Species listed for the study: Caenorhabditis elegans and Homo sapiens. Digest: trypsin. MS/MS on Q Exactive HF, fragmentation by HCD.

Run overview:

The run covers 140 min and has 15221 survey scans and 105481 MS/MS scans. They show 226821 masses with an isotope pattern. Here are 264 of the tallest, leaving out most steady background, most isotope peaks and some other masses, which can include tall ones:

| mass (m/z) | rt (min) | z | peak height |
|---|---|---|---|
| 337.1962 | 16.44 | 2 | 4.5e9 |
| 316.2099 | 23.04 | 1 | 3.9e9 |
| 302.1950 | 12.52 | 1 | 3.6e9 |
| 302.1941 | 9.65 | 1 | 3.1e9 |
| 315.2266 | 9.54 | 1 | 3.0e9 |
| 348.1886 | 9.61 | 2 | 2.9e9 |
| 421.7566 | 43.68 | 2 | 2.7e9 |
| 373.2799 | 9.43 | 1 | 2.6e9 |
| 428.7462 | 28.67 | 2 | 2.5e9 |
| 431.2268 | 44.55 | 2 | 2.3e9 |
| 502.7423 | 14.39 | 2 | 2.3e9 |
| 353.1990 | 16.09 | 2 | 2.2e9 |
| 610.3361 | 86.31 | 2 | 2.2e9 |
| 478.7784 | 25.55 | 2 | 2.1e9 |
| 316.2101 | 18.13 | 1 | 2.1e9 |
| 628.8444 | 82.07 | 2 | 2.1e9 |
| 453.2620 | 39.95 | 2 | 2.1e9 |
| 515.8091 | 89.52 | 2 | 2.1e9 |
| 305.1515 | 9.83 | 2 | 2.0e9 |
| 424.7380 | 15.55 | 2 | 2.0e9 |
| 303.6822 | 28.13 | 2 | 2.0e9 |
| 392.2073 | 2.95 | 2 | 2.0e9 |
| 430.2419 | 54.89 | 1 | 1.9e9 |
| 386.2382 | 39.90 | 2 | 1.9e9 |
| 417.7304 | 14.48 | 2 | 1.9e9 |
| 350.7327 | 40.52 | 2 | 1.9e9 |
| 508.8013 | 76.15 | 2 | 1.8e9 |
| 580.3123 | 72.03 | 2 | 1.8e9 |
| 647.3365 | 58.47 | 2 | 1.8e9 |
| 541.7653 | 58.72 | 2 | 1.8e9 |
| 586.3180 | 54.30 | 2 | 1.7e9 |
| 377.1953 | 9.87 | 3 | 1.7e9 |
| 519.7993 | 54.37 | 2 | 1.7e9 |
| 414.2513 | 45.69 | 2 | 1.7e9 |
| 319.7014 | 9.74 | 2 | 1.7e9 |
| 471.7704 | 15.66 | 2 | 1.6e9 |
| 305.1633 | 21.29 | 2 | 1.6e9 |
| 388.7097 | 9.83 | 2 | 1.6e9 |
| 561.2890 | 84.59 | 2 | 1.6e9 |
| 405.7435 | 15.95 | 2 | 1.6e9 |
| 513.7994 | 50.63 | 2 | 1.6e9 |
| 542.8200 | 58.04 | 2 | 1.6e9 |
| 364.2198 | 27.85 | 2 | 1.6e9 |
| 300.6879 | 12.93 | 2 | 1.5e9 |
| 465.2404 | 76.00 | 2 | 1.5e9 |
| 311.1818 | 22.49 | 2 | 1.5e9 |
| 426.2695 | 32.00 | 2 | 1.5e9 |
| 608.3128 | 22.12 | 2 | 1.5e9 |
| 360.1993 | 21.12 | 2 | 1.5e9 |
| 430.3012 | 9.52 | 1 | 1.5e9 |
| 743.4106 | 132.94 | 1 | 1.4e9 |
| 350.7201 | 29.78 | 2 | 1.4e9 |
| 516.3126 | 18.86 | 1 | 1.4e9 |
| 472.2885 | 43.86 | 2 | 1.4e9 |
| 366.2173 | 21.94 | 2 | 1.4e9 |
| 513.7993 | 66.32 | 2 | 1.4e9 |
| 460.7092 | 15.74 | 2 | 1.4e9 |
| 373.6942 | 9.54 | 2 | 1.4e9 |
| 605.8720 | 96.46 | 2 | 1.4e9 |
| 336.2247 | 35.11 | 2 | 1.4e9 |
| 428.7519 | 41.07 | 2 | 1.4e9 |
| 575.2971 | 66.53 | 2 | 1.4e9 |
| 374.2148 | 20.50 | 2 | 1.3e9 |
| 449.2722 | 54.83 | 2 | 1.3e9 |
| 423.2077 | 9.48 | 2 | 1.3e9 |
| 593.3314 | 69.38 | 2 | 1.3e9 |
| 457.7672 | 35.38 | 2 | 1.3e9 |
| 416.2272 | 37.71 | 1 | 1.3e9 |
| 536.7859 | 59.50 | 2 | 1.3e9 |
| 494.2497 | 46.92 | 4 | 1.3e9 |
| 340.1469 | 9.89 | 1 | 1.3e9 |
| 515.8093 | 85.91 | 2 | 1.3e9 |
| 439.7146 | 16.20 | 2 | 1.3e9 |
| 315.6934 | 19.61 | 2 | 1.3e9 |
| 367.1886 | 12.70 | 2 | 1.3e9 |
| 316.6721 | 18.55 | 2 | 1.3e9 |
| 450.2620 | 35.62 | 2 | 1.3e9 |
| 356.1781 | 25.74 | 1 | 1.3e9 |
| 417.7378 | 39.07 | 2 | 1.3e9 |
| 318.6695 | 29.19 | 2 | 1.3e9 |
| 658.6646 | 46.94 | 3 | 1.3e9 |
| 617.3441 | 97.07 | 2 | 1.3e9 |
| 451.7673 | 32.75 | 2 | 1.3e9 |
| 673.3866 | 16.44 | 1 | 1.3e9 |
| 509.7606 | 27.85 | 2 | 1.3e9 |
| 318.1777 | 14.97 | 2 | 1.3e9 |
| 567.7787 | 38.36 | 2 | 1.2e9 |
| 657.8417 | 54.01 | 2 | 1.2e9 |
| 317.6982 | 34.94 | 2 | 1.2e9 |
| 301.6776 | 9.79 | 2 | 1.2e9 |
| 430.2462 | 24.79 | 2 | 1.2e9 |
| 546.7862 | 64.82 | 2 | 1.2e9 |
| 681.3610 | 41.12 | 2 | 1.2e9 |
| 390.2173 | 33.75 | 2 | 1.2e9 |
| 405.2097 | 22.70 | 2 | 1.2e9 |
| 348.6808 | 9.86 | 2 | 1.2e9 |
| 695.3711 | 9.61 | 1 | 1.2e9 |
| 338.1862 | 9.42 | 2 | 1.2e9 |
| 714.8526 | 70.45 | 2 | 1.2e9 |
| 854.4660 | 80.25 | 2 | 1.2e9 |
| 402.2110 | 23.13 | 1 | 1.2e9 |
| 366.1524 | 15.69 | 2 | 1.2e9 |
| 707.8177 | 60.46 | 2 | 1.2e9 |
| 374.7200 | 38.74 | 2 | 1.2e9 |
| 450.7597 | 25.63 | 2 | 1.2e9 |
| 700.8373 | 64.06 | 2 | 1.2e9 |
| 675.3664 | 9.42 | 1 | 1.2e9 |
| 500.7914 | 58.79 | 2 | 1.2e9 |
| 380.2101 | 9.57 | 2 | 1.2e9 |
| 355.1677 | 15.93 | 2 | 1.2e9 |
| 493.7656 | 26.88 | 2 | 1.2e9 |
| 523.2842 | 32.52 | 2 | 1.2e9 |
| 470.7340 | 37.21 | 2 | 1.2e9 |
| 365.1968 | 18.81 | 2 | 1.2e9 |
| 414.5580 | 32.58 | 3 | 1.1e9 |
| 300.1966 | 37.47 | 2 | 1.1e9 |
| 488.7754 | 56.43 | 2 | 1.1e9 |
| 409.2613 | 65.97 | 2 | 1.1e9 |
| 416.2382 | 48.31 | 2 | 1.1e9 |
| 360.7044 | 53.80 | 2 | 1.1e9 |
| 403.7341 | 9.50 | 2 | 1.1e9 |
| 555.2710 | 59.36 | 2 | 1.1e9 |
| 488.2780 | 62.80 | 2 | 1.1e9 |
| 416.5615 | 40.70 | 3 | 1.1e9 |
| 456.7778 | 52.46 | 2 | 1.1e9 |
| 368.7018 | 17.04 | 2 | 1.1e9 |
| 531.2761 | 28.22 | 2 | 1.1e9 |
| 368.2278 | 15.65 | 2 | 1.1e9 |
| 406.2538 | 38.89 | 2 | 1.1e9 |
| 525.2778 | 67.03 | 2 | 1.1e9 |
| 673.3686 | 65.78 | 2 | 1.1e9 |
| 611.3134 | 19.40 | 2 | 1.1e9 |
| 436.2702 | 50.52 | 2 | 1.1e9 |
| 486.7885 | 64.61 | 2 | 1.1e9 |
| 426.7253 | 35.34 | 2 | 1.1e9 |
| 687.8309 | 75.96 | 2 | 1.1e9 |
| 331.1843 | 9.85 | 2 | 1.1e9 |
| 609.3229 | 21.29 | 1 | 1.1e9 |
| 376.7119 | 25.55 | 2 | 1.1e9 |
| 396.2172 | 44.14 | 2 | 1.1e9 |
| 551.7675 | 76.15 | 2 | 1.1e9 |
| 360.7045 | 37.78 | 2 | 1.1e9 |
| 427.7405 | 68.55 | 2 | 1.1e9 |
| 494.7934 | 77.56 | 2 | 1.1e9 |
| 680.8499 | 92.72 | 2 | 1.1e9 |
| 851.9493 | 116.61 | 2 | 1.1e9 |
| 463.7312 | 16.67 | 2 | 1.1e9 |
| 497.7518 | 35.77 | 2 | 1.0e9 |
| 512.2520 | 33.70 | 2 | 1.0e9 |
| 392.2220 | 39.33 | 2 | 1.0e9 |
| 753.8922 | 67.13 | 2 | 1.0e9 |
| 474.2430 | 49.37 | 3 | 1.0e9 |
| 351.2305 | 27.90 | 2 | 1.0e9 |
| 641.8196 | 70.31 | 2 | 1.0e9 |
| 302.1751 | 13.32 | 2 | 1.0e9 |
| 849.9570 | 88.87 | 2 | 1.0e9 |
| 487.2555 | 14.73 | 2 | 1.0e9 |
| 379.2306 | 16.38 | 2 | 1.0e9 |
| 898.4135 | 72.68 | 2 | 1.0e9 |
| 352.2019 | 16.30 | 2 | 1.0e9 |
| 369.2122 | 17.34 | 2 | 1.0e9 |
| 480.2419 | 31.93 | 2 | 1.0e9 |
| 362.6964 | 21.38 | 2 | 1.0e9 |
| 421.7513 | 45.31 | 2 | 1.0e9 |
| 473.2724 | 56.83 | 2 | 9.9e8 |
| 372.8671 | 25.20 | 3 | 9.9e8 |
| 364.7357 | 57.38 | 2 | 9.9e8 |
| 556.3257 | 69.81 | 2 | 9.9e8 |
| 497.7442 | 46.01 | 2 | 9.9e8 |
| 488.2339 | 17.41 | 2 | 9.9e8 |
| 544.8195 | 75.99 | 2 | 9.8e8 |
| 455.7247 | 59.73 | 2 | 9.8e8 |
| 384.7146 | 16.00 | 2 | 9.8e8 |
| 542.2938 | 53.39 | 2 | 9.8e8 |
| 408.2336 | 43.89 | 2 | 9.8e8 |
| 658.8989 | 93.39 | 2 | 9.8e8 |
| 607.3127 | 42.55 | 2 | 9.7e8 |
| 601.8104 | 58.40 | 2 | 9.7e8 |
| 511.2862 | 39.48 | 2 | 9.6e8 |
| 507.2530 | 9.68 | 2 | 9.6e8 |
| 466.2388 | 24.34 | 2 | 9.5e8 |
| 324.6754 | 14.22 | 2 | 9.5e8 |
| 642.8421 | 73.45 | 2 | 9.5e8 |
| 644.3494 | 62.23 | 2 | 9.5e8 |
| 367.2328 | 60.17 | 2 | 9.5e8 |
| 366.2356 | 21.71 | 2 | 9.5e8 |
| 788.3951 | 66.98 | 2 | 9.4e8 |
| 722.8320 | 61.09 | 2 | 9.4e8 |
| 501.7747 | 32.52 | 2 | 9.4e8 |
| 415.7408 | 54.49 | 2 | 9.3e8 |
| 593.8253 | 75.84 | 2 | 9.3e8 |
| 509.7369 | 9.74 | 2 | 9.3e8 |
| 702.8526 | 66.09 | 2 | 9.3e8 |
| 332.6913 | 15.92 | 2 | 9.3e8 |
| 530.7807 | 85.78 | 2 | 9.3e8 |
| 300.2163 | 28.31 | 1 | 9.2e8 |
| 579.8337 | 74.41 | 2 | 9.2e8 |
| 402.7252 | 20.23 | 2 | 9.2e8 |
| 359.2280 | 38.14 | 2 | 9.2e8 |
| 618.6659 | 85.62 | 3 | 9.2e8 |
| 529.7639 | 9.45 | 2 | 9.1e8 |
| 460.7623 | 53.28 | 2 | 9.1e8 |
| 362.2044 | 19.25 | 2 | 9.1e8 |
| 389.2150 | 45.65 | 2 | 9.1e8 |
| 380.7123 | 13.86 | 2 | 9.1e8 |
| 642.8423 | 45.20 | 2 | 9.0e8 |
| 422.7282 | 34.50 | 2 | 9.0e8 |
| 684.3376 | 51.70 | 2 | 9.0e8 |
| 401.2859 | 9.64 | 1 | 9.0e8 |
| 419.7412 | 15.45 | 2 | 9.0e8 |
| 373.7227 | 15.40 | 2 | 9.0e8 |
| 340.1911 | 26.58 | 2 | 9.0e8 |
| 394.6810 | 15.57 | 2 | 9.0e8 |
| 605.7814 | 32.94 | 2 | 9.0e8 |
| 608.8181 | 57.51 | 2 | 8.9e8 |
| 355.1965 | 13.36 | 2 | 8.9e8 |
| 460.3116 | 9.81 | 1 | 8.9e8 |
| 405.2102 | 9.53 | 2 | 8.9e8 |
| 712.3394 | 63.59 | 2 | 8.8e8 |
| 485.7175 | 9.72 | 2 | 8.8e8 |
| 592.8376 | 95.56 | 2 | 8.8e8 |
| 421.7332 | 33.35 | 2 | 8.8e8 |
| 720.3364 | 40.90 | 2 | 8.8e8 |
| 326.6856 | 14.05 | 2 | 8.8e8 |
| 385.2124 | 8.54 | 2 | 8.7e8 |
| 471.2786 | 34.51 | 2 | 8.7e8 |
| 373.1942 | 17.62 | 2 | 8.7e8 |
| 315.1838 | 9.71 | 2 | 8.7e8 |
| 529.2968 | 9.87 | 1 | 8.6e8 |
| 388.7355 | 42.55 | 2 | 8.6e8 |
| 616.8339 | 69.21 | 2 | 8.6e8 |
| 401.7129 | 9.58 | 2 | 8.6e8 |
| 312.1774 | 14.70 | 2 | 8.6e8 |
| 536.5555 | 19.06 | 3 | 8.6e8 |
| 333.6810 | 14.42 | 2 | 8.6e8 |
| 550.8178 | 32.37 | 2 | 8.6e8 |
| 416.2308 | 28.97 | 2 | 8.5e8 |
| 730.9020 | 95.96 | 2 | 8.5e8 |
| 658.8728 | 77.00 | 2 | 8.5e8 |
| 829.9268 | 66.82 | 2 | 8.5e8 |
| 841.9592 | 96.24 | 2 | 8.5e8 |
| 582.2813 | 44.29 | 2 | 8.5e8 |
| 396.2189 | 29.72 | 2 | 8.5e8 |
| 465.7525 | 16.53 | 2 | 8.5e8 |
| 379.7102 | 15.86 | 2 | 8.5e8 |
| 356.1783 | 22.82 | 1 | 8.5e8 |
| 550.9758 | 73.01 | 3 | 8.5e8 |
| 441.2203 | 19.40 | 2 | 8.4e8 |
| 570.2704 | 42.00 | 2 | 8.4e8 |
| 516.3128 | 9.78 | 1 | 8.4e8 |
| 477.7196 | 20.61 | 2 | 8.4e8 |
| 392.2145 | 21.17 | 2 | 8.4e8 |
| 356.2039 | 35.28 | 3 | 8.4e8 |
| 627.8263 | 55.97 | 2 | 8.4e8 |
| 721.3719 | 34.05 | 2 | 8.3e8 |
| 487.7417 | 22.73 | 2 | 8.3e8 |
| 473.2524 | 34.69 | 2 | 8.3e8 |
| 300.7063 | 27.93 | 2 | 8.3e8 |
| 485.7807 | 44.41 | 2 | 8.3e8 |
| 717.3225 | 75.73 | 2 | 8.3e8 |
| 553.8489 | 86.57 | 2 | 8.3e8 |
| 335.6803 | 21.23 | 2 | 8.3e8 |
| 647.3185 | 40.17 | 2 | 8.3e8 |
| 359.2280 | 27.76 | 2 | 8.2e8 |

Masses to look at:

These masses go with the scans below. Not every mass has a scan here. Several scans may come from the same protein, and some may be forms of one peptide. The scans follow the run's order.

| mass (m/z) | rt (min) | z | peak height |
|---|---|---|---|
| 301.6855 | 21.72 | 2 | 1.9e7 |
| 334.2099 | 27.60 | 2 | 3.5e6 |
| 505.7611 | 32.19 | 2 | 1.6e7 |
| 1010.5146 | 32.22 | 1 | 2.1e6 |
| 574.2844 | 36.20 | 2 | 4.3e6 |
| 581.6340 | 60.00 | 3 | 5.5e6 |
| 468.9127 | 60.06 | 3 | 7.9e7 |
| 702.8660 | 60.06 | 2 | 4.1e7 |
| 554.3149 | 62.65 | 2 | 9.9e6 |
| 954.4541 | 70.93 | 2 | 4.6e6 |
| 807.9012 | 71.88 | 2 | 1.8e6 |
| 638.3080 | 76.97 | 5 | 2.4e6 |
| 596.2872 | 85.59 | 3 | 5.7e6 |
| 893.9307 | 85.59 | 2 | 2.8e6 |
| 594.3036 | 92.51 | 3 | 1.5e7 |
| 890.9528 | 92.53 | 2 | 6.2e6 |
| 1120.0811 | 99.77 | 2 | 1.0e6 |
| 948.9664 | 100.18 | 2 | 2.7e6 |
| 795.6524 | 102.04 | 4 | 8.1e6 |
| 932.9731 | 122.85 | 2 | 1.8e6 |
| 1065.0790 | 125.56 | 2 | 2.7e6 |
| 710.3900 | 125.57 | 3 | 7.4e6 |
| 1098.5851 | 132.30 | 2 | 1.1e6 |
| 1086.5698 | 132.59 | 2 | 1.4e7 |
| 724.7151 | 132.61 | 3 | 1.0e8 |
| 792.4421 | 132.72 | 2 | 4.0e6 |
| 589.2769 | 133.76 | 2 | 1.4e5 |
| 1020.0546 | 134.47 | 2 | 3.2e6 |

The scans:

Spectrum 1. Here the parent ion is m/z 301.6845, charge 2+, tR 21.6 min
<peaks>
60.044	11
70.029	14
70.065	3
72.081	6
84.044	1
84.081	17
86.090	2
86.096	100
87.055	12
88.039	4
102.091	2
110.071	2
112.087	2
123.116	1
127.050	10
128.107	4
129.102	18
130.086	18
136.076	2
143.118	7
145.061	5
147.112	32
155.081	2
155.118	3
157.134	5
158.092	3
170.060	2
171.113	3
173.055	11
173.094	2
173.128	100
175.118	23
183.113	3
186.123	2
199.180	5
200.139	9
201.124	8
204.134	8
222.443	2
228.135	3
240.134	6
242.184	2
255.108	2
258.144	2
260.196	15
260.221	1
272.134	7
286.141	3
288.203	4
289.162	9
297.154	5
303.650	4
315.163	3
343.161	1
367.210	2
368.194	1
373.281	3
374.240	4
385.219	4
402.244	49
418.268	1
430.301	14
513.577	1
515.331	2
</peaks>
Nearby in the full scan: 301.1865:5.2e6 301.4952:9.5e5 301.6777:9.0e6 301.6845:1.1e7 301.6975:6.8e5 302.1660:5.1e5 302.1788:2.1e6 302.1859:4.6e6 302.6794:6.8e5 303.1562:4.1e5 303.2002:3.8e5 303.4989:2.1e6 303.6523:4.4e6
Candidate: KAAGAGK 0.85 or something unlisted 0.15
Protein: Elongation factor 1-alpha 1 (EEF1A1, P68104, Homo sapiens) (or a close relative)
Interpreted peaks: 84.081 = Imm-K-NH3 | 129.102 = y1-H2O | 130.086 = y1-NH3 | 147.112 = y1 | 183.113 = b2-NH3 | 186.123 = y2-H2O | 200.139 = b2 | 204.134 = y2 | 258.144 = y3-NH3 | 315.163 = y4-NH3

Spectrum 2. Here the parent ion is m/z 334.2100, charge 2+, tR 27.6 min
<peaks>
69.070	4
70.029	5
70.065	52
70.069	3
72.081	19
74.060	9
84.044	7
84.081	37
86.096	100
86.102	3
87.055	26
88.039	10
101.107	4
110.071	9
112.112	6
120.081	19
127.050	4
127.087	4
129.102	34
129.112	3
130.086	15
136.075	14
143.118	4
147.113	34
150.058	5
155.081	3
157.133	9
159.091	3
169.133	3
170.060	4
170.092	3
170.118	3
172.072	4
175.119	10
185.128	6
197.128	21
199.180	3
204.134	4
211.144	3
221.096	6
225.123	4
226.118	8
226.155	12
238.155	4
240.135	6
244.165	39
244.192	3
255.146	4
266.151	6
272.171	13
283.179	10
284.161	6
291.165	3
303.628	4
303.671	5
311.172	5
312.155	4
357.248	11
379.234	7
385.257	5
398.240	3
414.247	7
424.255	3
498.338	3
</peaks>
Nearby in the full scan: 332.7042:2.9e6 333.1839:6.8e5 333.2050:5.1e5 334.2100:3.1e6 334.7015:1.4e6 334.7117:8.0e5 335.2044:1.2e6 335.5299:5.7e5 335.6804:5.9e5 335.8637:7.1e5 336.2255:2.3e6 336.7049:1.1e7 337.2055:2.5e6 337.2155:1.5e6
Candidate: APAAIPK 0.85 or something unlisted 0.15
Protein: High mobility group protein hmg-12 (hmg-12, G5EDQ2, Caenorhabditis elegans)
Interpreted peaks: 70.065 = Imm-P | 84.081 = Imm-K-NH3 | 86.096 = Imm-L/I | 101.107 = Imm-K | 129.102 = y1-H2O | 130.086 = y1-NH3 | 147.113 = y1 | 226.155 = y2-H2O | 240.135 = b3 | 244.165 = y2 | 283.179 = a4 | 311.172 = b4 | 357.248 = y3 | 424.255 = b5

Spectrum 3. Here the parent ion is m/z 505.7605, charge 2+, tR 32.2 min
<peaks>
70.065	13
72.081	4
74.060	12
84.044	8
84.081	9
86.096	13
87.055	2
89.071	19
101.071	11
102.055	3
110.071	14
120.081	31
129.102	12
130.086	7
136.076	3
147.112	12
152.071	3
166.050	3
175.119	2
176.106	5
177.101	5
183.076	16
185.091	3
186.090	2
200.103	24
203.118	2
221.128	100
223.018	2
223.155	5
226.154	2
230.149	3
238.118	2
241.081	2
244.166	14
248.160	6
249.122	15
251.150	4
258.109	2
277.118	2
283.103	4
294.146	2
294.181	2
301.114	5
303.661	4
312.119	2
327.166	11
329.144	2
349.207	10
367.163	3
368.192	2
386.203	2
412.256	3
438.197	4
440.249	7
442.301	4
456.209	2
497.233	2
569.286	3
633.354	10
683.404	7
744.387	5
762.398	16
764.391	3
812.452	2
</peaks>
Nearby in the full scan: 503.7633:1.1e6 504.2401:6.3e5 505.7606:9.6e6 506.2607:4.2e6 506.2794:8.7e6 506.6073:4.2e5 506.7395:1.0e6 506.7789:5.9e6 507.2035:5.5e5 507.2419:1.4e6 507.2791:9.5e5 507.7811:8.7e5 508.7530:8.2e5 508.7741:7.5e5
Candidate: TFEGNLTTK 0.99
Protein: Pre-mRNA-processing-splicing factor 8 (PRPF8, Q6P2Q9, Homo sapiens) (or a close relative)
Interpreted peaks: 74.060 = a1 | 84.044 = Imm-E-H2O | 84.081 = Imm-K-NH3 | 86.096 = Imm-L/I | 87.055 = Imm-N | 102.055 = Imm-E | 120.081 = Imm-F | 129.102 = y1-H2O | 130.086 = y1-NH3 | 147.112 = y1 | 221.128 = a2 | 230.149 = y2-H2O | 248.160 = y2 | 249.122 = b2 | 277.118 = internal FE | 283.103 = internal EGN-H2O | 301.114 = internal EGN | 349.207 = y3 | 386.203 = internal GNLT | 633.354 = y6 | 744.387 = y7-H2O | 762.398 = y7

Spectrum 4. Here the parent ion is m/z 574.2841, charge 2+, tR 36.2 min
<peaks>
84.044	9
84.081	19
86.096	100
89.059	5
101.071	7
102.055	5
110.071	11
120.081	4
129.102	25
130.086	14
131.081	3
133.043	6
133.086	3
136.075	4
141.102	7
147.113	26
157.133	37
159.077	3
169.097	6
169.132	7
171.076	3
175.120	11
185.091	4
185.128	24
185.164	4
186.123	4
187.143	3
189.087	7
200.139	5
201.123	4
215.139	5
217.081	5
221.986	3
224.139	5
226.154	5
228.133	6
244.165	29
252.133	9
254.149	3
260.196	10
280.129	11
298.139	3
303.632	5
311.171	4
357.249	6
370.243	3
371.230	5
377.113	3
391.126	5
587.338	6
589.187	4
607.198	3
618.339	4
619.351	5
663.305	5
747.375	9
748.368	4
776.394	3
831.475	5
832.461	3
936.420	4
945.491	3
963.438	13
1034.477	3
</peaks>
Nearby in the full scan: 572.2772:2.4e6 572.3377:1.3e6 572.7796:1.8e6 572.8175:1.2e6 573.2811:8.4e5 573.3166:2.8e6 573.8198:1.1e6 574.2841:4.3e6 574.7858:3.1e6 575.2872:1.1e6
Candidate: LASEC(+57.02)TELPK 0.99
Protein: Pre-mRNA-splicing factor ISY1 homolog (ISY1, Q9ULR0, Homo sapiens)
Interpreted peaks: 84.044 = Imm-E-H2O | 84.081 = Imm-K-NH3 | 86.096 = Imm-L/I | 102.055 = Imm-E | 129.102 = y1-H2O | 130.086 = y1-NH3 | 131.081 = internal AS-CO | 133.043 = Imm-C(cam) | 147.113 = y1 | 157.133 = a2 | 159.077 = internal AS | 185.128 = b2 | 189.087 = internal SE-CO | 217.081 = internal SE | 226.154 = y2-H2O | 244.165 = y2 | 254.149 = b3-H2O | 357.249 = y3 | 377.113 = internal SEC(+57.02) | 391.126 = internal EC(+57.02)T | 587.338 = y5 | 747.375 = y6 | 963.438 = y8 | 1034.477 = y9

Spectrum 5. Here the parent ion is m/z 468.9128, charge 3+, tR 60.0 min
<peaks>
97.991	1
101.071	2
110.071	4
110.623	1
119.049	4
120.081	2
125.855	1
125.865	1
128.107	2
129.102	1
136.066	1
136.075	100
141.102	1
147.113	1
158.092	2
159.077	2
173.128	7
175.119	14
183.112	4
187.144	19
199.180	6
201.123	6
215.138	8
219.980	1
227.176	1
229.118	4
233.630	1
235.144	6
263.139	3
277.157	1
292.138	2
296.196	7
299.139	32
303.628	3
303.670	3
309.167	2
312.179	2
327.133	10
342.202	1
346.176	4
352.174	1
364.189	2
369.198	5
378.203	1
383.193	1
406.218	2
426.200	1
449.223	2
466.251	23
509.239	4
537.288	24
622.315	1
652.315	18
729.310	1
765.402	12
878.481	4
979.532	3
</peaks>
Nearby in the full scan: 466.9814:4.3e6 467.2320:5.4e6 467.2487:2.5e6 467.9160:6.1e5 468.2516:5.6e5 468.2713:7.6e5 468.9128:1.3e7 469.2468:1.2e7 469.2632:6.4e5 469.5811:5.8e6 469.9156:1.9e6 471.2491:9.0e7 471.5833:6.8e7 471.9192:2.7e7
Candidate: YYVTIIDAPGHR 0.99
Protein: Elongation factor 1-alpha 1 (EEF1A1, P68104, Homo sapiens) (or a close relative)
Interpreted peaks: 110.071 = Imm-H | 136.075 = Imm-Y | 158.092 = y1-NH3 | 173.128 = internal VT-CO | 175.119 = y1 | 183.112 = internal VT-H2O | 187.144 = internal TI-CO | 199.180 = internal II-CO | 201.123 = internal VT | 215.138 = internal TI | 227.176 = internal II | 229.118 = internal ID | 233.630 = y4^2+ | 235.144 = internal YV-CO | 263.139 = internal YV | 292.138 = internal PGH | 299.139 = a2 | 312.179 = y2 | 327.133 = b2 | 342.202 = internal IID | 346.176 = internal YVT-H2O | 352.174 = y3-NH3 | 364.189 = internal YVT | 369.198 = y3 | 426.200 = b3 | 449.223 = y4-NH3 | 466.251 = y4 | 509.239 = b4-H2O | 537.288 = y5 | 652.315 = y6 | 765.402 = y7 | 878.481 = y8 | 979.532 = y9

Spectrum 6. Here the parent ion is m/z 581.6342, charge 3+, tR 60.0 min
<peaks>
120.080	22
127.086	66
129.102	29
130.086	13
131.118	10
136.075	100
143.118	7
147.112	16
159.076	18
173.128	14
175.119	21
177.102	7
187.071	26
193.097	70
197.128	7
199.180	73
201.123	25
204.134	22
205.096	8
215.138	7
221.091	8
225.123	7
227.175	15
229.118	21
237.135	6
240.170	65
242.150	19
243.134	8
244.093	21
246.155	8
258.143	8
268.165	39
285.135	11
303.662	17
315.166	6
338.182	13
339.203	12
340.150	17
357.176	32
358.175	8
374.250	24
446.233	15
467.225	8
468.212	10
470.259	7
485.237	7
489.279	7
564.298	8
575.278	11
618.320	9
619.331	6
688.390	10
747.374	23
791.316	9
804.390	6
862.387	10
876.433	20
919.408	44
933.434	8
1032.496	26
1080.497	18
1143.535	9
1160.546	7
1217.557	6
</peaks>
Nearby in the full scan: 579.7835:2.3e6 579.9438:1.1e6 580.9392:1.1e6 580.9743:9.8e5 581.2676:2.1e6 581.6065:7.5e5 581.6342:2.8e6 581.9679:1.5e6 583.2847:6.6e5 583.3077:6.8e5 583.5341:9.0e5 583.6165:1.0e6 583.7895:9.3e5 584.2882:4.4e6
Candidate: LLQDLQLGDEEDARK 0.99
Protein: Ribosome biogenesis protein BMS1 homolog (BMS1, Q14692, Homo sapiens)
Interpreted peaks: 129.102 = y1-H2O | 130.086 = y1-NH3 | 147.112 = y1 | 199.180 = a2 | 227.175 = b2 | 357.176 = internal LQD | 374.250 = y3 | 470.259 = b4 | 485.237 = internal QDLQ | 489.279 = y4 | 618.320 = y5 | 862.387 = y7 | 919.408 = y8 | 1032.496 = y9 | 1160.546 = y10

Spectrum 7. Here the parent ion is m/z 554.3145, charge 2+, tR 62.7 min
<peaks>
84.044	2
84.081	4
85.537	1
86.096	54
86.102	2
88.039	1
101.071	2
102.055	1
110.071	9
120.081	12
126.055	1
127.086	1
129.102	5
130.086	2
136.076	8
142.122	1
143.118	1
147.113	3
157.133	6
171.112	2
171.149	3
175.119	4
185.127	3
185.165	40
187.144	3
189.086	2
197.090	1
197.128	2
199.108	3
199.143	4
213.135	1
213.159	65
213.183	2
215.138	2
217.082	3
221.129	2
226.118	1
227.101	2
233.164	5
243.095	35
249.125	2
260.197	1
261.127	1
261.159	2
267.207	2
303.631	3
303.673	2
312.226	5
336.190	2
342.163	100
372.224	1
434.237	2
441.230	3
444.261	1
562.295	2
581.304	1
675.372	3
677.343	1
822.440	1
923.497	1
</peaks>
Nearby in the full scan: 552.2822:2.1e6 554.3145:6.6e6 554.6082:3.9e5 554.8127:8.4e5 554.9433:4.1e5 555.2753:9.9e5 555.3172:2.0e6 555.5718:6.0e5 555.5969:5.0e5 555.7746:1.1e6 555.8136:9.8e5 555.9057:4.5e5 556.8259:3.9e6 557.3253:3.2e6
Candidate: AITFLQSATR 0.30 or something unlisted 0.70
Protein: Replication factor C subunit 4 (RFC4, P35249, Homo sapiens), if the peptide is right
Interpreted peaks: 84.044 = Imm-Q-NH3 | 86.096 = Imm-L/I | 101.071 = Imm-Q | 120.081 = Imm-F | 157.133 = a2 | 175.119 = y1 | 185.127 = b2 | 434.237 = y4 | 562.295 = y5 | 675.372 = y6 | 822.440 = y7 | 923.497 = y8

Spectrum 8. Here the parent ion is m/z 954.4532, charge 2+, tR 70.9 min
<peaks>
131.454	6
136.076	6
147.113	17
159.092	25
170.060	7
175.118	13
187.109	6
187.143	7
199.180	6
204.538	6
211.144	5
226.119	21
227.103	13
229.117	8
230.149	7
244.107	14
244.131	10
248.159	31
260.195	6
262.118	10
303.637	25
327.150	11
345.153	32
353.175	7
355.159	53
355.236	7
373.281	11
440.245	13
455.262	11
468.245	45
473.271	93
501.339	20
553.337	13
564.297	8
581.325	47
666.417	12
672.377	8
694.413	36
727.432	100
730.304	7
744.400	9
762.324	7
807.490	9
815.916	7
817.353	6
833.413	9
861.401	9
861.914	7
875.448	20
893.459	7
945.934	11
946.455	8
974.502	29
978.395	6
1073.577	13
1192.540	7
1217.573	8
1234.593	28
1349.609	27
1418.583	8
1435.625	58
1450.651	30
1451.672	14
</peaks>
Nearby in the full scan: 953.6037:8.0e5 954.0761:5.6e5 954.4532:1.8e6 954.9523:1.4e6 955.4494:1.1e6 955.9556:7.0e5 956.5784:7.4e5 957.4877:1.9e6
Candidate: no peptide assigned

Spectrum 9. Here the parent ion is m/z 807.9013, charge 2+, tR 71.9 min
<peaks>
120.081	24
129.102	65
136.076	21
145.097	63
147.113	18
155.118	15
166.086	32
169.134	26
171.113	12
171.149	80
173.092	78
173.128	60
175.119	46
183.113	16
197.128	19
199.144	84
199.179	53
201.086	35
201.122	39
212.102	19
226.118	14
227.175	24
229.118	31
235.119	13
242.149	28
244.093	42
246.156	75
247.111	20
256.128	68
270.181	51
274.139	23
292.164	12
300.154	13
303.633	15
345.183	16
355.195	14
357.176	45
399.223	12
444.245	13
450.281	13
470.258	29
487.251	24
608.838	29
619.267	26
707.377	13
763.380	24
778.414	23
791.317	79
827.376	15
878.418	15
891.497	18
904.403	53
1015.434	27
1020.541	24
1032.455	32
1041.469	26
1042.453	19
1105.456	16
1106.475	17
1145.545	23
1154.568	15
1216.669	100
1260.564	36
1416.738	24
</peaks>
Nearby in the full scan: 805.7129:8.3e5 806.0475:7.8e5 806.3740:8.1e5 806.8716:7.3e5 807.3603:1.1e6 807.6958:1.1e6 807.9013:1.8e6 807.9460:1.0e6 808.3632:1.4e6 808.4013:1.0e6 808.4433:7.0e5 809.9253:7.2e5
Relative to scan 6, this peptide measures about 128.09 Da lighter. The peaks in common include scan 6's b2 and b4. Moved by the same mass: scan 6's y3 to 246.156 (y2 here), y8 to 791.317 (y7 here), y9 to 904.403 (y8 here), y10 to 1032.455 (y9 here).
Candidate: LLQDLQLGDEEDAR 0.99
Protein: Ribosome biogenesis protein BMS1 homolog (BMS1, Q14692, Homo sapiens)
Interpreted peaks: 175.119 = y1 | 199.179 = a2 | 227.175 = b2 | 246.156 = y2 | 357.176 = internal LQD | 470.258 = b4 | 619.267 = y5 | 791.317 = y7 | 904.403 = y8 | 1015.434 = y9-NH3 | 1032.455 = y9 | 1145.545 = y10 | 1260.564 = y11
Probable co-eluting peptide: VVAEPVELAQEFRK (2+, m/z 807.94): 147.113 = y1 | 199.144 = b2 | 270.181 = b3 | 399.223 = b4 | 450.281 = y3 | 778.414 = y6 | 891.497 = y7 | 1020.541 = y8 | 1216.669 = y10 | 1416.738 = y12

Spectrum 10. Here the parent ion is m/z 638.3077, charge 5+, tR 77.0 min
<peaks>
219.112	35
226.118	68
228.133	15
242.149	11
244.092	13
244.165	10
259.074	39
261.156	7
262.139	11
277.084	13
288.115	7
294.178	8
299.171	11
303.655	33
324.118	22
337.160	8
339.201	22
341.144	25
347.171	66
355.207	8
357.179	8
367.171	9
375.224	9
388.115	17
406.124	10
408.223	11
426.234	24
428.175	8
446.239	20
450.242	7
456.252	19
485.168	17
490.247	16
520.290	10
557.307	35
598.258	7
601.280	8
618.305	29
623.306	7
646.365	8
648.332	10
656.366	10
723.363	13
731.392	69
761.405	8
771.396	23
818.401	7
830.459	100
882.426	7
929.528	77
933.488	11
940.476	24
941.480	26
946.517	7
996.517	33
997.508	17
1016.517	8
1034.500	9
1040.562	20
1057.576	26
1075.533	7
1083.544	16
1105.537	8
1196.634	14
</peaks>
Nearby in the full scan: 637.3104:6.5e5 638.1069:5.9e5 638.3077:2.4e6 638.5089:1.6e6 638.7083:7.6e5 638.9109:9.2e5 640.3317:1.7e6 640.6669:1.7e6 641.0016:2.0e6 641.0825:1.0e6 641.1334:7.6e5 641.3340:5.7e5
Candidate: EM(+15.99)EPLGWIHTQPNESPQLSPQDVTTHAK as its M+1 isotope 0.85 or something unlisted 0.15
Protein: Pre-mRNA-processing-splicing factor 8 (PRPF8, Q6P2Q9, Homo sapiens)
Interpreted peaks: 259.074 = b2-H2O | 277.084 = b2 | 339.201 = internal PQL | 341.144 = internal PNE | 355.207 = y3 | 367.171 = internal HTQ | 388.115 = b3-H2O | 406.124 = b3 | 426.234 = internal SPQL | 428.175 = internal PNES | 450.242 = y8^2+ | 456.252 = y4 | 485.168 = b4-H2O | 490.247 = y9-NH3^2+ | 557.307 = y5 | 598.258 = b5-H2O | 656.366 = y6 | 771.396 = y7 | 882.426 = y8-NH3 | 996.517 = y9 | 1083.544 = y10 | 1196.634 = y11

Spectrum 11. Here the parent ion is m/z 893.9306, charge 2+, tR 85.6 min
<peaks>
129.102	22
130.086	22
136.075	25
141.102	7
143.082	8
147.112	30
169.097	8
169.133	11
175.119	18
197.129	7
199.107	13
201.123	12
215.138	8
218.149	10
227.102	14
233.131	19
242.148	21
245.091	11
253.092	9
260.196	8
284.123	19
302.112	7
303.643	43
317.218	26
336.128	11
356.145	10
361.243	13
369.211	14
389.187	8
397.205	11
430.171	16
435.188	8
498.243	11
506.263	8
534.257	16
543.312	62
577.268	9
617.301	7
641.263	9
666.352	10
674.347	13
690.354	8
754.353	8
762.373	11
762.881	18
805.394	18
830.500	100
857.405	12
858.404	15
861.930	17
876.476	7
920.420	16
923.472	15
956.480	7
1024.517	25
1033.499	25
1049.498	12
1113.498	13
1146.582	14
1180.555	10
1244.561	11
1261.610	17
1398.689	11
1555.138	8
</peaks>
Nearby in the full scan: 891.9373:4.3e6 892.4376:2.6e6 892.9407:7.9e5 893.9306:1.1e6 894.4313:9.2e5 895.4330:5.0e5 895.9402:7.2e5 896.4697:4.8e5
Candidate: AAVM(+15.99)HDILDMMPEGIK 0.99
Protein: Pre-mRNA-processing-splicing factor 8 (PRPF8, Q6P2Q9, Homo sapiens)
Interpreted peaks: 129.102 = y1-H2O | 130.086 = y1-NH3 | 143.082 = b2 | 147.112 = y1 | 242.148 = b3 | 260.196 = y2 | 284.123 = internal PEG | 317.218 = y3 | 389.187 = b4 | 397.205 = internal PEGI | 543.312 = y5 | 577.268 = b6-CH4SO | 641.263 = b6 | 674.347 = y6 | 690.354 = b7-CH4SO | 754.353 = b7 | 805.394 = y7 | 858.404 = y15^2+ | 861.930 = p-CH4SO^2+ | 920.420 = y8 | 1033.499 = y9 | 1049.498 = b10-CH4SO | 1113.498 = b10 | 1146.582 = y10 | 1244.561 = b11 | 1261.610 = y11 | 1398.689 = y12

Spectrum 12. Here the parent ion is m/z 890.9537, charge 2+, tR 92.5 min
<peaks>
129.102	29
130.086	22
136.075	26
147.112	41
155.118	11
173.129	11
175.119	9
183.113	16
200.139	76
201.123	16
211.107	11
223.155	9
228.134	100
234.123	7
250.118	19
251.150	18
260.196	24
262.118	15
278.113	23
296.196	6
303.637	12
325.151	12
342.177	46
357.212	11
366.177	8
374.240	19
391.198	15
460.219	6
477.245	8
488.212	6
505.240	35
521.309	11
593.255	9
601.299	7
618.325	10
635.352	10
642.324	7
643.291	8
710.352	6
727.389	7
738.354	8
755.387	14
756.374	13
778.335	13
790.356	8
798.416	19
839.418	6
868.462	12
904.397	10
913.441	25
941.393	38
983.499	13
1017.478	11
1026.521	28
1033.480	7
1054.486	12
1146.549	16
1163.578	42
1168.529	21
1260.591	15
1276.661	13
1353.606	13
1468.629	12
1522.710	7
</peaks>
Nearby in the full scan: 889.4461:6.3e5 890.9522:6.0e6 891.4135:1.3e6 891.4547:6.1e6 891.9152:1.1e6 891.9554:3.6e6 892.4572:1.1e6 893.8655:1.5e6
Candidate: NLNYLHLDYNFNLK 0.99
Protein: Pre-mRNA-processing-splicing factor 8 (PRPF8, Q6P2Q9, Homo sapiens) (or a close relative)
Interpreted peaks: 129.102 = y1-H2O | 130.086 = y1-NH3 | 136.075 = Imm-Y | 147.112 = y1 | 200.139 = a2 | 211.107 = b2-NH3 | 223.155 = internal LH-CO | 228.134 = b2 | 234.123 = internal NF-CO | 250.118 = internal NY-CO | 251.150 = internal LH | 260.196 = y2 | 262.118 = internal NF | 278.113 = internal NY | 325.151 = b3-NH3 | 342.177 = b3 | 357.212 = y3-NH3 | 366.177 = internal HLD | 374.240 = y3 | 391.198 = internal LNY | 477.245 = a4 | 488.212 = b4-NH3 | 505.240 = b4 | 521.309 = y4 | 601.299 = b5-NH3 | 618.325 = b5 | 635.352 = y5 | 727.389 = a6 | 738.354 = b6-NH3 | 755.387 = b6 | 798.416 = y6 | 868.462 = b7 | 913.441 = y7 | 983.499 = b8 | 1026.521 = y8 | 1146.549 = b9 | 1163.578 = y9 | 1260.591 = b10 | 1276.661 = y10

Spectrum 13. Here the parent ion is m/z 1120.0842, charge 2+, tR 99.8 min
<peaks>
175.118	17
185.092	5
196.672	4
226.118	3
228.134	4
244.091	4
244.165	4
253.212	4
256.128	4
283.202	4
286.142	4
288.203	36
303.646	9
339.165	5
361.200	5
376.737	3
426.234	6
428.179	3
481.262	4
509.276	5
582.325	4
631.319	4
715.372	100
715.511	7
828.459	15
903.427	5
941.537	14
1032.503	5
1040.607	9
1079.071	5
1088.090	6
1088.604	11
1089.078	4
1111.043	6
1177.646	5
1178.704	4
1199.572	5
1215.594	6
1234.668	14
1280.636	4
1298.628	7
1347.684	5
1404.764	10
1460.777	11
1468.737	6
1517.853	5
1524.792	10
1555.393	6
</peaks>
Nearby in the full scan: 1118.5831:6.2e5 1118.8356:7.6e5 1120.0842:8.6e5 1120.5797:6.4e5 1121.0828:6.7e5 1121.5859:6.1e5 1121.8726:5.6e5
Candidate: EIGGLGMLSM(+15.99)GHVLIPQSDLR 0.40 or ELGGLGMLSM(+15.99)GHVLIPQSDLR 0.40 or EIGGLGM(+15.99)LSMGHVLIPQSDLR 0.05
Protein: Pre-mRNA-processing-splicing factor 8 (PRPF8, Q6P2Q9, Homo sapiens) (or a close relative)
Interpreted peaks for the leading candidate: 175.118 = y1 | 226.118 = internal PQ | 228.134 = internal IGG | 288.203 = y2 | 339.165 = b4-H2O | 426.234 = internal IPQS | 428.179 = internal PQSD | 509.276 = b6-H2O | 715.372 = y6 | 828.459 = y7 | 941.537 = y8 | 1040.607 = y9 | 1177.646 = y10 | 1199.572 = b12 | 1234.668 = y11 | 1280.636 = b13-H2O | 1298.628 = b13 | 1404.764 = y13-CH4SO | 1468.737 = y13 | 1524.792 = b15

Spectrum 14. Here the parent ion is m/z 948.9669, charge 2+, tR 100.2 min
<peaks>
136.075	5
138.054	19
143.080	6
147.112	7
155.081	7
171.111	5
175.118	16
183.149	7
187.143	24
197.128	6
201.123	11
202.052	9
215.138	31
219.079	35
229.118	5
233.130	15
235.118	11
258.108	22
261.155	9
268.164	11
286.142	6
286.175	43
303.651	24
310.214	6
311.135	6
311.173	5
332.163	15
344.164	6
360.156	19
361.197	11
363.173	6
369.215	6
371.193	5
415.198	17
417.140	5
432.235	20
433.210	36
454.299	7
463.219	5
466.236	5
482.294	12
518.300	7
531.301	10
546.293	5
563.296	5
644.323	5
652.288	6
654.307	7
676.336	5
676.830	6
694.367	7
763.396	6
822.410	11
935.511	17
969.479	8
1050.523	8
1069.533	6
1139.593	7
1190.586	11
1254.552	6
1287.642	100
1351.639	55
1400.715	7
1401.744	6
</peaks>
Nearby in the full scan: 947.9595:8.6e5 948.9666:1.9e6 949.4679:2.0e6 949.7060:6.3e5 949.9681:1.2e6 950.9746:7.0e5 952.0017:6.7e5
Candidate: TLAM(+15.99)LPGM(+15.99)DLQYVAWR 0.99
Protein: Protein O-linked-mannose beta-1,4-N-acetylglucosaminyltransferase 2 (POMGNT2, Q8NAT1, Homo sapiens)
Interpreted peaks: 136.075 = Imm-Y | 155.081 = internal PG | 171.111 = internal VA | 175.118 = y1 | 187.143 = a2 | 197.128 = b2-H2O | 201.123 = internal DL-CO | 215.138 = b2 | 219.079 = internal AM(+15.99) | 229.118 = internal DL | 268.164 = b3-H2O | 286.175 = b3 | 332.163 = internal LAM(+15.99) | 361.197 = y2 | 369.215 = b4-CH4SO | 415.198 = b4-H2O | 417.140 = internal PGM(+15.99)D | 432.235 = y3 | 433.210 = b4 | 482.294 = b5-CH4SO | 518.300 = a5 | 531.301 = y4 | 546.293 = b5 | 694.367 = y5 | 935.511 = y7 | 1050.523 = y8 | 1190.586 = y10-CH4SO | 1287.642 = y11-CH4SO | 1351.639 = y11

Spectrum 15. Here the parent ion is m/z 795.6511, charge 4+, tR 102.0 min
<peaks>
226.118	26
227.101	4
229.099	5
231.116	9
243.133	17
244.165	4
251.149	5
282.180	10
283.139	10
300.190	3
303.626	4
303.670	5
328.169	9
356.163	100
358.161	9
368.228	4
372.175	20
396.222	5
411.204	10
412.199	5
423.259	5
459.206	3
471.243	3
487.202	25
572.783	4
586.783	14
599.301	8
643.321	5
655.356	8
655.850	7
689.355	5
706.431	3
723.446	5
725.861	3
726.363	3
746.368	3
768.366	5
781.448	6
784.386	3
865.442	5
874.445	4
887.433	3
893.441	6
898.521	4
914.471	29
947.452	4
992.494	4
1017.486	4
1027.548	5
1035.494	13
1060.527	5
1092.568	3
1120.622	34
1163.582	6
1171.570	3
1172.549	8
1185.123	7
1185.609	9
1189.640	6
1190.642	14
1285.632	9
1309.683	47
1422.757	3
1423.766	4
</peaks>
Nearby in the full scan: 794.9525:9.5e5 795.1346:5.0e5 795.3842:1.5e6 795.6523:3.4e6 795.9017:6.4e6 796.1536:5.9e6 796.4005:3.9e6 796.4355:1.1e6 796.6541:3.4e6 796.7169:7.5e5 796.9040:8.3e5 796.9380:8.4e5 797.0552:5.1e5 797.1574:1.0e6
Candidate: C(+39.99)IVMVPQWGTHQTVHLPGQLPQHEYLK 0.40 or something unlisted 0.60
Protein: Pre-mRNA-processing-splicing factor 8 (PRPF8, Q6P2Q9, Homo sapiens), if the peptide is right
Interpreted peaks: 226.118 = internal PQ | 229.099 = a2 | 231.116 = internal VM | 251.149 = internal HL | 283.139 = internal PGQ | 328.169 = a3 | 356.163 = b3 | 396.222 = internal LPGQ | 412.199 = internal PQW | 423.259 = y3 | 459.206 = a4 | 487.202 = b4 | 655.356 = y11^2+ | 689.355 = y5 | 768.366 = internal PQHEYL | 865.442 = y22^3+ | 914.471 = y7 | 1027.548 = y8 | 1060.527 = p^3+ | 1185.123 = y20^2+ | 1309.683 = y11 | 1422.757 = y12 | 1423.766 = y12 13C

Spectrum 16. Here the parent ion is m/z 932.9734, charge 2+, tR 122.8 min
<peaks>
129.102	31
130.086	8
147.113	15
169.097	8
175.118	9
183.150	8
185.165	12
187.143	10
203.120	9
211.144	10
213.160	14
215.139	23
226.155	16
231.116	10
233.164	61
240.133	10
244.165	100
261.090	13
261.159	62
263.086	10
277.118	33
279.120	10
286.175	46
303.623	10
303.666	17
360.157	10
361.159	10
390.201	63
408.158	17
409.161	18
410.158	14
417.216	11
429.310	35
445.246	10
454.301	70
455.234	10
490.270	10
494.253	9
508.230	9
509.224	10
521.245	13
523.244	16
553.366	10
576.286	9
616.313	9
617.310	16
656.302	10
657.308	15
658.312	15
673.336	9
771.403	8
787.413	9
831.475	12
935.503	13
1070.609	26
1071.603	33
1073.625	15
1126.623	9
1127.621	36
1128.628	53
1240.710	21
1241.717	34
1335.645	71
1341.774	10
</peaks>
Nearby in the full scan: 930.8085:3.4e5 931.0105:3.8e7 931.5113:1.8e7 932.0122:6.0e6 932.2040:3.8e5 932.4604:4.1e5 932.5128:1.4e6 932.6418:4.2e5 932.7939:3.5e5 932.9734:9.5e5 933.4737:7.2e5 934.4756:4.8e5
Compared with scan 14, this peptide measures about 31.99 Da lighter. The peaks in common include scan 14's b2, b3, y1 and y7.
Candidate: TLAMLPGMDLQYVAWR 0.90
Protein: Protein O-linked-mannose beta-1,4-N-acetylglucosaminyltransferase 2 (POMGNT2, Q8NAT1, Homo sapiens)
Interpreted peaks: 175.118 = y1 | 187.143 = a2 | 215.139 = b2 | 286.175 = b3 | 417.216 = b4 | 935.503 = y7 | 1335.645 = y11

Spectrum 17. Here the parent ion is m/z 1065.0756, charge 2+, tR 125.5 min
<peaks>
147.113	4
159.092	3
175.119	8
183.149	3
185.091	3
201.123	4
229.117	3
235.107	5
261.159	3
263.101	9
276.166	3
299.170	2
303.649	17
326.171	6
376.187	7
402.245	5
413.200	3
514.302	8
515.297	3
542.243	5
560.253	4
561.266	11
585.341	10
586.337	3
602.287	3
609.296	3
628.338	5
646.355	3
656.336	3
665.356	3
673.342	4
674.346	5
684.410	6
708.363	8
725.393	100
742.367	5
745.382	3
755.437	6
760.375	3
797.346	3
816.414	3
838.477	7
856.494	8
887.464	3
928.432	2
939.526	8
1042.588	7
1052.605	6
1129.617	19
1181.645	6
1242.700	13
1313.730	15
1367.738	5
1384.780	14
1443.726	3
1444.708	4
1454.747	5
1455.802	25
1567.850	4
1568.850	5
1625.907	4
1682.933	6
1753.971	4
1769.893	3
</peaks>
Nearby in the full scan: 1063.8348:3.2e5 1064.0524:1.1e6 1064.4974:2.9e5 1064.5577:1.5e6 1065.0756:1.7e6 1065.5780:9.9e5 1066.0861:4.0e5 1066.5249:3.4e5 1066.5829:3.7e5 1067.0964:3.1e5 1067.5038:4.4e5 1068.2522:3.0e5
Candidate: NLQFEIDRLIAALADAEAR 0.85 or something unlisted 0.15
Protein: Paramyosin (unc-15, P10567, Caenorhabditis elegans)
Interpreted peaks: 175.119 = y1 | 561.266 = y5 | 745.382 = b6 | 816.414 = y8 | 887.464 = y9 | 1129.617 = b9 | 1242.700 = b10 | 1313.730 = b11 | 1367.738 = b12-NH3 | 1384.780 = b12 | 1568.850 = b14
Probable co-eluting peptide: DLTTELSWELTIPPEVQR (2+, m/z 1064.05): 673.342 = b6 | 760.375 = b7 | 838.477 = y7 | 939.526 = y8 | 1567.850 = y13

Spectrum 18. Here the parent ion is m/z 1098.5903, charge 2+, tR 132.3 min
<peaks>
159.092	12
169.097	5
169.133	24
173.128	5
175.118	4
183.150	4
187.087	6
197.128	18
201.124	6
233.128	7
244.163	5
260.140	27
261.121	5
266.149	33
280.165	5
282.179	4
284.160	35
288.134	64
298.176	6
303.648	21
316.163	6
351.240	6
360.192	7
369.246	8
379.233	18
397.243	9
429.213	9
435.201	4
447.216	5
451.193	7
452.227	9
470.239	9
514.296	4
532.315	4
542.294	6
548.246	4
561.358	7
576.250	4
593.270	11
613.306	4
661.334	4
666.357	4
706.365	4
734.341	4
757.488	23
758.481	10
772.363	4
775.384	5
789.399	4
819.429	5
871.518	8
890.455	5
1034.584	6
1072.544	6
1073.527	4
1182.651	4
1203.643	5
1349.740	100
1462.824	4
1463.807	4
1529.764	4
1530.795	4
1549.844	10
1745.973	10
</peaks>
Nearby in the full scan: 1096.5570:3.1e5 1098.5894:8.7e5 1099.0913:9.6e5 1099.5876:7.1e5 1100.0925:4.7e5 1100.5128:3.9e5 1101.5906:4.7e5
Candidate: TWYPVSIPAFYNPVTSLLK 0.99
Protein: Ribosome biogenesis protein BMS1 homolog (BMS1, Q14692, Homo sapiens)
Interpreted peaks: 159.092 = Imm-W | 169.097 = internal PA | 169.133 = internal PV-CO | 173.128 = internal SI-CO | 197.128 = internal PV | 201.124 = internal SI | 233.128 = internal YP-CO | 260.140 = a2 | 261.121 = internal YP | 266.149 = internal PVS-H2O | 280.165 = internal SIP-H2O | 282.179 = internal IPA | 284.160 = internal PVS | 288.134 = b2 | 298.176 = internal SIP | 316.163 = internal PAF | 360.192 = internal YPV | 397.243 = internal PVSI | 451.193 = b3 | 548.246 = b4 | 561.358 = y5 | 593.270 = internal PAFYN | 734.341 = b6 | 757.488 = y7 | 871.518 = y8 | 1034.584 = y9 | 1349.740 = y12 | 1462.824 = y13 | 1549.844 = y14 | 1745.973 = y16

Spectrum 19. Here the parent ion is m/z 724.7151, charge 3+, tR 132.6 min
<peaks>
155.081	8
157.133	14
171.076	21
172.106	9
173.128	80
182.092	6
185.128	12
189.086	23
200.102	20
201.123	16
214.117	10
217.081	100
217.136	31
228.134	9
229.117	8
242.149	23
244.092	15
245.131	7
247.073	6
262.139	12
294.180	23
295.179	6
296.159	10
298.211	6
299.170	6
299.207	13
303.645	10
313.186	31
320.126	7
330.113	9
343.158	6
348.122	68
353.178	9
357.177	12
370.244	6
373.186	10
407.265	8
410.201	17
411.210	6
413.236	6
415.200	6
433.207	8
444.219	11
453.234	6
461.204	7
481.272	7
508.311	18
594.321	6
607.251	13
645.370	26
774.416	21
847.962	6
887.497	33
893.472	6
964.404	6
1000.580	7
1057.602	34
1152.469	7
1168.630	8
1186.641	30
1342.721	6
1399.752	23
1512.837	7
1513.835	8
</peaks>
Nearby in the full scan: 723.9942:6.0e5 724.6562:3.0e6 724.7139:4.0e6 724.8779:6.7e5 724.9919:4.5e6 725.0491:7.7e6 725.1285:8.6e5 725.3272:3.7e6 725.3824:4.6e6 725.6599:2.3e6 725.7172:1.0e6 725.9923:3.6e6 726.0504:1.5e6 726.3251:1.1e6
Candidate: TDMIQALGGVEGILEHTLFK 0.99
Protein: Pre-mRNA-processing-splicing factor 8 (PRPF8, Q6P2Q9, Homo sapiens)
Interpreted peaks: 157.133 = internal AL-CO | 172.106 = internal QA-CO | 185.128 = internal AL | 189.086 = a2 | 200.102 = internal QA | 201.123 = internal VE-CO | 214.117 = internal GGV | 217.081 = b2 | 217.136 = internal MI-CO | 228.134 = internal LGG | 229.117 = internal VE | 242.149 = internal IQ | 245.131 = internal MI | 247.073 = internal DM | 294.180 = y2 | 299.170 = internal ALGG | 313.186 = internal IQA | 320.126 = a3 | 330.113 = b3-H2O | 343.158 = internal GGVE | 348.122 = b3 | 407.265 = y3 | 413.236 = internal EGIL | 433.207 = a4 | 461.204 = b4 | 508.311 = y4 | 645.370 = y5 | 774.416 = y6 | 847.962 = y16-NH3^2+ | 887.497 = y7 | 1000.580 = y8 | 1057.602 = y9 | 1168.630 = y10-H2O | 1186.641 = y10 | 1342.721 = y12 | 1399.752 = y13 | 1512.837 = y14 | 1513.835 = y14 13C

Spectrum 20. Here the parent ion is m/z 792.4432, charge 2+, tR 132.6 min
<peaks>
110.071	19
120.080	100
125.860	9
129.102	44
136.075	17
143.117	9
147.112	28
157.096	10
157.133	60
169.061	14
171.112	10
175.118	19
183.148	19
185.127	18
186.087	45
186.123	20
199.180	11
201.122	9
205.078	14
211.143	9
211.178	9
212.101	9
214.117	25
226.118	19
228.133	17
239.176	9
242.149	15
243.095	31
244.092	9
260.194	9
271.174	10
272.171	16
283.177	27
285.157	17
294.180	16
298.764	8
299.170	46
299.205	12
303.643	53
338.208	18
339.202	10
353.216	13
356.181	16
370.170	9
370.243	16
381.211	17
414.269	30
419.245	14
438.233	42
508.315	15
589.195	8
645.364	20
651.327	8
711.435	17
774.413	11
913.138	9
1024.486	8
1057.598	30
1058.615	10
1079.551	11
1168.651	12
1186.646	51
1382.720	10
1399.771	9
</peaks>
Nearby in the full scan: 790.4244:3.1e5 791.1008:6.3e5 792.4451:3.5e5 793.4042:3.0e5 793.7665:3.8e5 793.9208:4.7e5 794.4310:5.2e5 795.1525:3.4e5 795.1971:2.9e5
Against scan 19, this peptide measures about 588.25 Da lighter. Recurring here: scan 19's y2, y4, y5, y6, y9 and y10.
Candidate: ALGGVEGILEHTLFK 0.99
Protein: Pre-mRNA-processing-splicing factor 8 (PRPF8, Q6P2Q9, Homo sapiens)
Interpreted peaks: 110.071 = Imm-H | 120.080 = Imm-F | 129.102 = y1-H2O | 147.112 = y1 | 157.133 = a2 | 185.127 = b2 | 214.117 = internal GGV | 228.133 = internal LGG | 242.149 = b3 | 271.174 = a4 | 294.180 = y2 | 299.170 = b4 | 508.315 = y4 | 645.364 = y5 | 774.413 = y6 | 1057.598 = y9 | 1186.646 = y10 | 1382.720 = y13-NH3

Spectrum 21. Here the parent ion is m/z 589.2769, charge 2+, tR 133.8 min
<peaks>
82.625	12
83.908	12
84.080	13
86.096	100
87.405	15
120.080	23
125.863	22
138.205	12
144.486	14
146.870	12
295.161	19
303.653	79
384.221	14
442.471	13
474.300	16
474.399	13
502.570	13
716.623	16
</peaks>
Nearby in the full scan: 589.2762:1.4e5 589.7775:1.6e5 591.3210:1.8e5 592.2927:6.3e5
Candidate: unidentified

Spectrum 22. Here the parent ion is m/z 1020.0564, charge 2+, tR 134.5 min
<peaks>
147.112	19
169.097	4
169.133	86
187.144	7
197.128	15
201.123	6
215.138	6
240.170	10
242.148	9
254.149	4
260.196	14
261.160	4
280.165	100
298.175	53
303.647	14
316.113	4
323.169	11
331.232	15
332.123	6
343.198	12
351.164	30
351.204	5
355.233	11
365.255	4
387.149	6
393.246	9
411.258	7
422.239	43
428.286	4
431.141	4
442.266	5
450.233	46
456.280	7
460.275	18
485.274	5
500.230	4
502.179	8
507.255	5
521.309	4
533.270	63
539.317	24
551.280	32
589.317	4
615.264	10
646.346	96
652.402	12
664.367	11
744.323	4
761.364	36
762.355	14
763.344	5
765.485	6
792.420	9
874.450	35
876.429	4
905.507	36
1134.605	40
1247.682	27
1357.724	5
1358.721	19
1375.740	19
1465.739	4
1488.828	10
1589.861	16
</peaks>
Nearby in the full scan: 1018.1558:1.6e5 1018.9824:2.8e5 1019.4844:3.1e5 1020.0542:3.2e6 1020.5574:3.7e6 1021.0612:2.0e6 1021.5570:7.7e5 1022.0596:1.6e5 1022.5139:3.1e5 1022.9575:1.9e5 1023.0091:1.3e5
Candidate: (-17.03)-QAAPVTLQLLFLDGEEALK 0.99
Protein: Glutaminyl-peptide cyclotransferase-like protein (QPCTL, Q9NXS2, Homo sapiens)
Interpreted peaks: 147.112 = y1 | 169.097 = internal AP | 169.133 = internal PV-CO | 187.144 = internal TL-CO | 197.128 = internal PV | 201.123 = internal VT | 215.138 = internal TL | 242.148 = internal LQ | 260.196 = y2 | 261.160 = internal LF | 280.165 = internal PVT-H2O | 298.175 = internal PVT | 316.113 = internal GEE | 323.169 = a4 | 331.232 = y3 | 343.198 = internal TLQ | 351.164 = b4 | 355.233 = internal LQL | 387.149 = internal GEEA | 411.258 = internal PVTL | 422.239 = a5 | 431.141 = internal DGEE | 442.266 = y4-H2O | 450.233 = b5 | 456.280 = internal TLQL | 460.275 = y4 | 533.270 = b6-H2O | 539.317 = internal PVTLQ | 551.280 = b6 | 589.317 = y5 | 652.402 = internal PVTLQL | 664.367 = b7 | 761.364 = y7 | 792.420 = b8 | 874.450 = y8 | 905.507 = b9 | 1134.605 = y10 | 1247.682 = y11 | 1357.724 = y12-H2O | 1358.721 = y12-NH3 | 1375.740 = y12 | 1488.828 = y13 | 1589.861 = y14

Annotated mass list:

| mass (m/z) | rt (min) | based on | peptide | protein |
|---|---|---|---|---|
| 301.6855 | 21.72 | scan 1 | KAAGAGK | EEF1A1 (or a close relative) |
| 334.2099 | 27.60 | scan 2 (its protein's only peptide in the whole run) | APAAIPK | hmg-12 (rests on one peptide) |
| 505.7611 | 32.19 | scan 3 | TFEGNLTTK | PRPF8 (or a close relative) |
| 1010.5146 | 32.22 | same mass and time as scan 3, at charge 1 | TFEGNLTTK | PRPF8 (or a close relative) |
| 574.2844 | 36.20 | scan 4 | LASEC(+57.02)TELPK | ISY1 |
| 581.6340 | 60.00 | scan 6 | LLQDLQLGDEEDARK | BMS1 |
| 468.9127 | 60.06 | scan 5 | YYVTIIDAPGHR | EEF1A1 (or a close relative) |
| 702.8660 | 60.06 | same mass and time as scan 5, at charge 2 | YYVTIIDAPGHR | EEF1A1 (or a close relative) |
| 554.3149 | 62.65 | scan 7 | AITFLQSATR (only a guess) | RFC4, if the peptide is right |
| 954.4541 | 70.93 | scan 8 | unknown | - |
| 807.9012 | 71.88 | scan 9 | LLQDLQLGDEEDAR | BMS1 |
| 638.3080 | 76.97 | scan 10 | EM(+15.99)EPLGWIHTQPNESPQLSPQDVTTHAK as its M+1 isotope | PRPF8 |
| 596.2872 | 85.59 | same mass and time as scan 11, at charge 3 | AAVM(+15.99)HDILDMMPEGIK | PRPF8 |
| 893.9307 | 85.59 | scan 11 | AAVM(+15.99)HDILDMMPEGIK | PRPF8 |
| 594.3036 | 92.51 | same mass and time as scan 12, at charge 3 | NLNYLHLDYNFNLK | PRPF8 (or a close relative) |
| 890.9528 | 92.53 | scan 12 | NLNYLHLDYNFNLK | PRPF8 (or a close relative) |
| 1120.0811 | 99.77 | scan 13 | EIGGLGMLSM(+15.99)GHVLIPQSDLR (site uncertain) | PRPF8 (or a close relative) |
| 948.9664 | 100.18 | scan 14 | TLAM(+15.99)LPGM(+15.99)DLQYVAWR | POMGNT2 |
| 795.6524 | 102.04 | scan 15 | C(+39.99)IVMVPQWGTHQTVHLPGQLPQHEYLK (only a guess) | PRPF8, if the peptide is right |
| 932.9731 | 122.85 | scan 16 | TLAMLPGMDLQYVAWR | POMGNT2 |
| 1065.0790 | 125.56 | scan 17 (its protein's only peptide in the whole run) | NLQFEIDRLIAALADAEAR | unc-15 (rests on one peptide) |
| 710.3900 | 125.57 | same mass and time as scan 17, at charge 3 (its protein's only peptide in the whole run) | NLQFEIDRLIAALADAEAR | unc-15 (rests on one peptide) |
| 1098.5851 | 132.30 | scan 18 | TWYPVSIPAFYNPVTSLLK | BMS1 |
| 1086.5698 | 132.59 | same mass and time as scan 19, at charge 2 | TDMIQALGGVEGILEHTLFK | PRPF8 |
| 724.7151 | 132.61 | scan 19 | TDMIQALGGVEGILEHTLFK | PRPF8 |
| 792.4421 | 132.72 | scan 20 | ALGGVEGILEHTLFK | PRPF8 |
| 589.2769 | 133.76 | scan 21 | unknown | - |
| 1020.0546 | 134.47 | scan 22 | (-17.03)-QAAPVTLQLLFLDGEEALK | QPCTL |

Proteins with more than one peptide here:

- Scans 1 and 5: 2 peptides of Elongation factor 1-alpha 1 (EEF1A1, P68104, Homo sapiens). These scans cover residues 85-96 and 444-450 of its 462 residues. Each could also come from a close relative.
- Scans 3, 10, 11, 12, 13, 19 and 20: 7 peptides of Pre-mRNA-processing-splicing factor 8 (PRPF8, Q6P2Q9, Homo sapiens). These scans cover residues 512-525, 687-702, 1321-1341, 1472-1491, 1793-1801 and 2171-2198 of its 2335 residues. 3 of the peptides could also come from a close relative. Scan 15 may belong here too.
- Scans 6, 9 and 18: 3 peptides of Ribosome biogenesis protein BMS1 homolog (BMS1, Q14692, Homo sapiens). These scans cover residues 25-39 and 1100-1118 of its 1282 residues.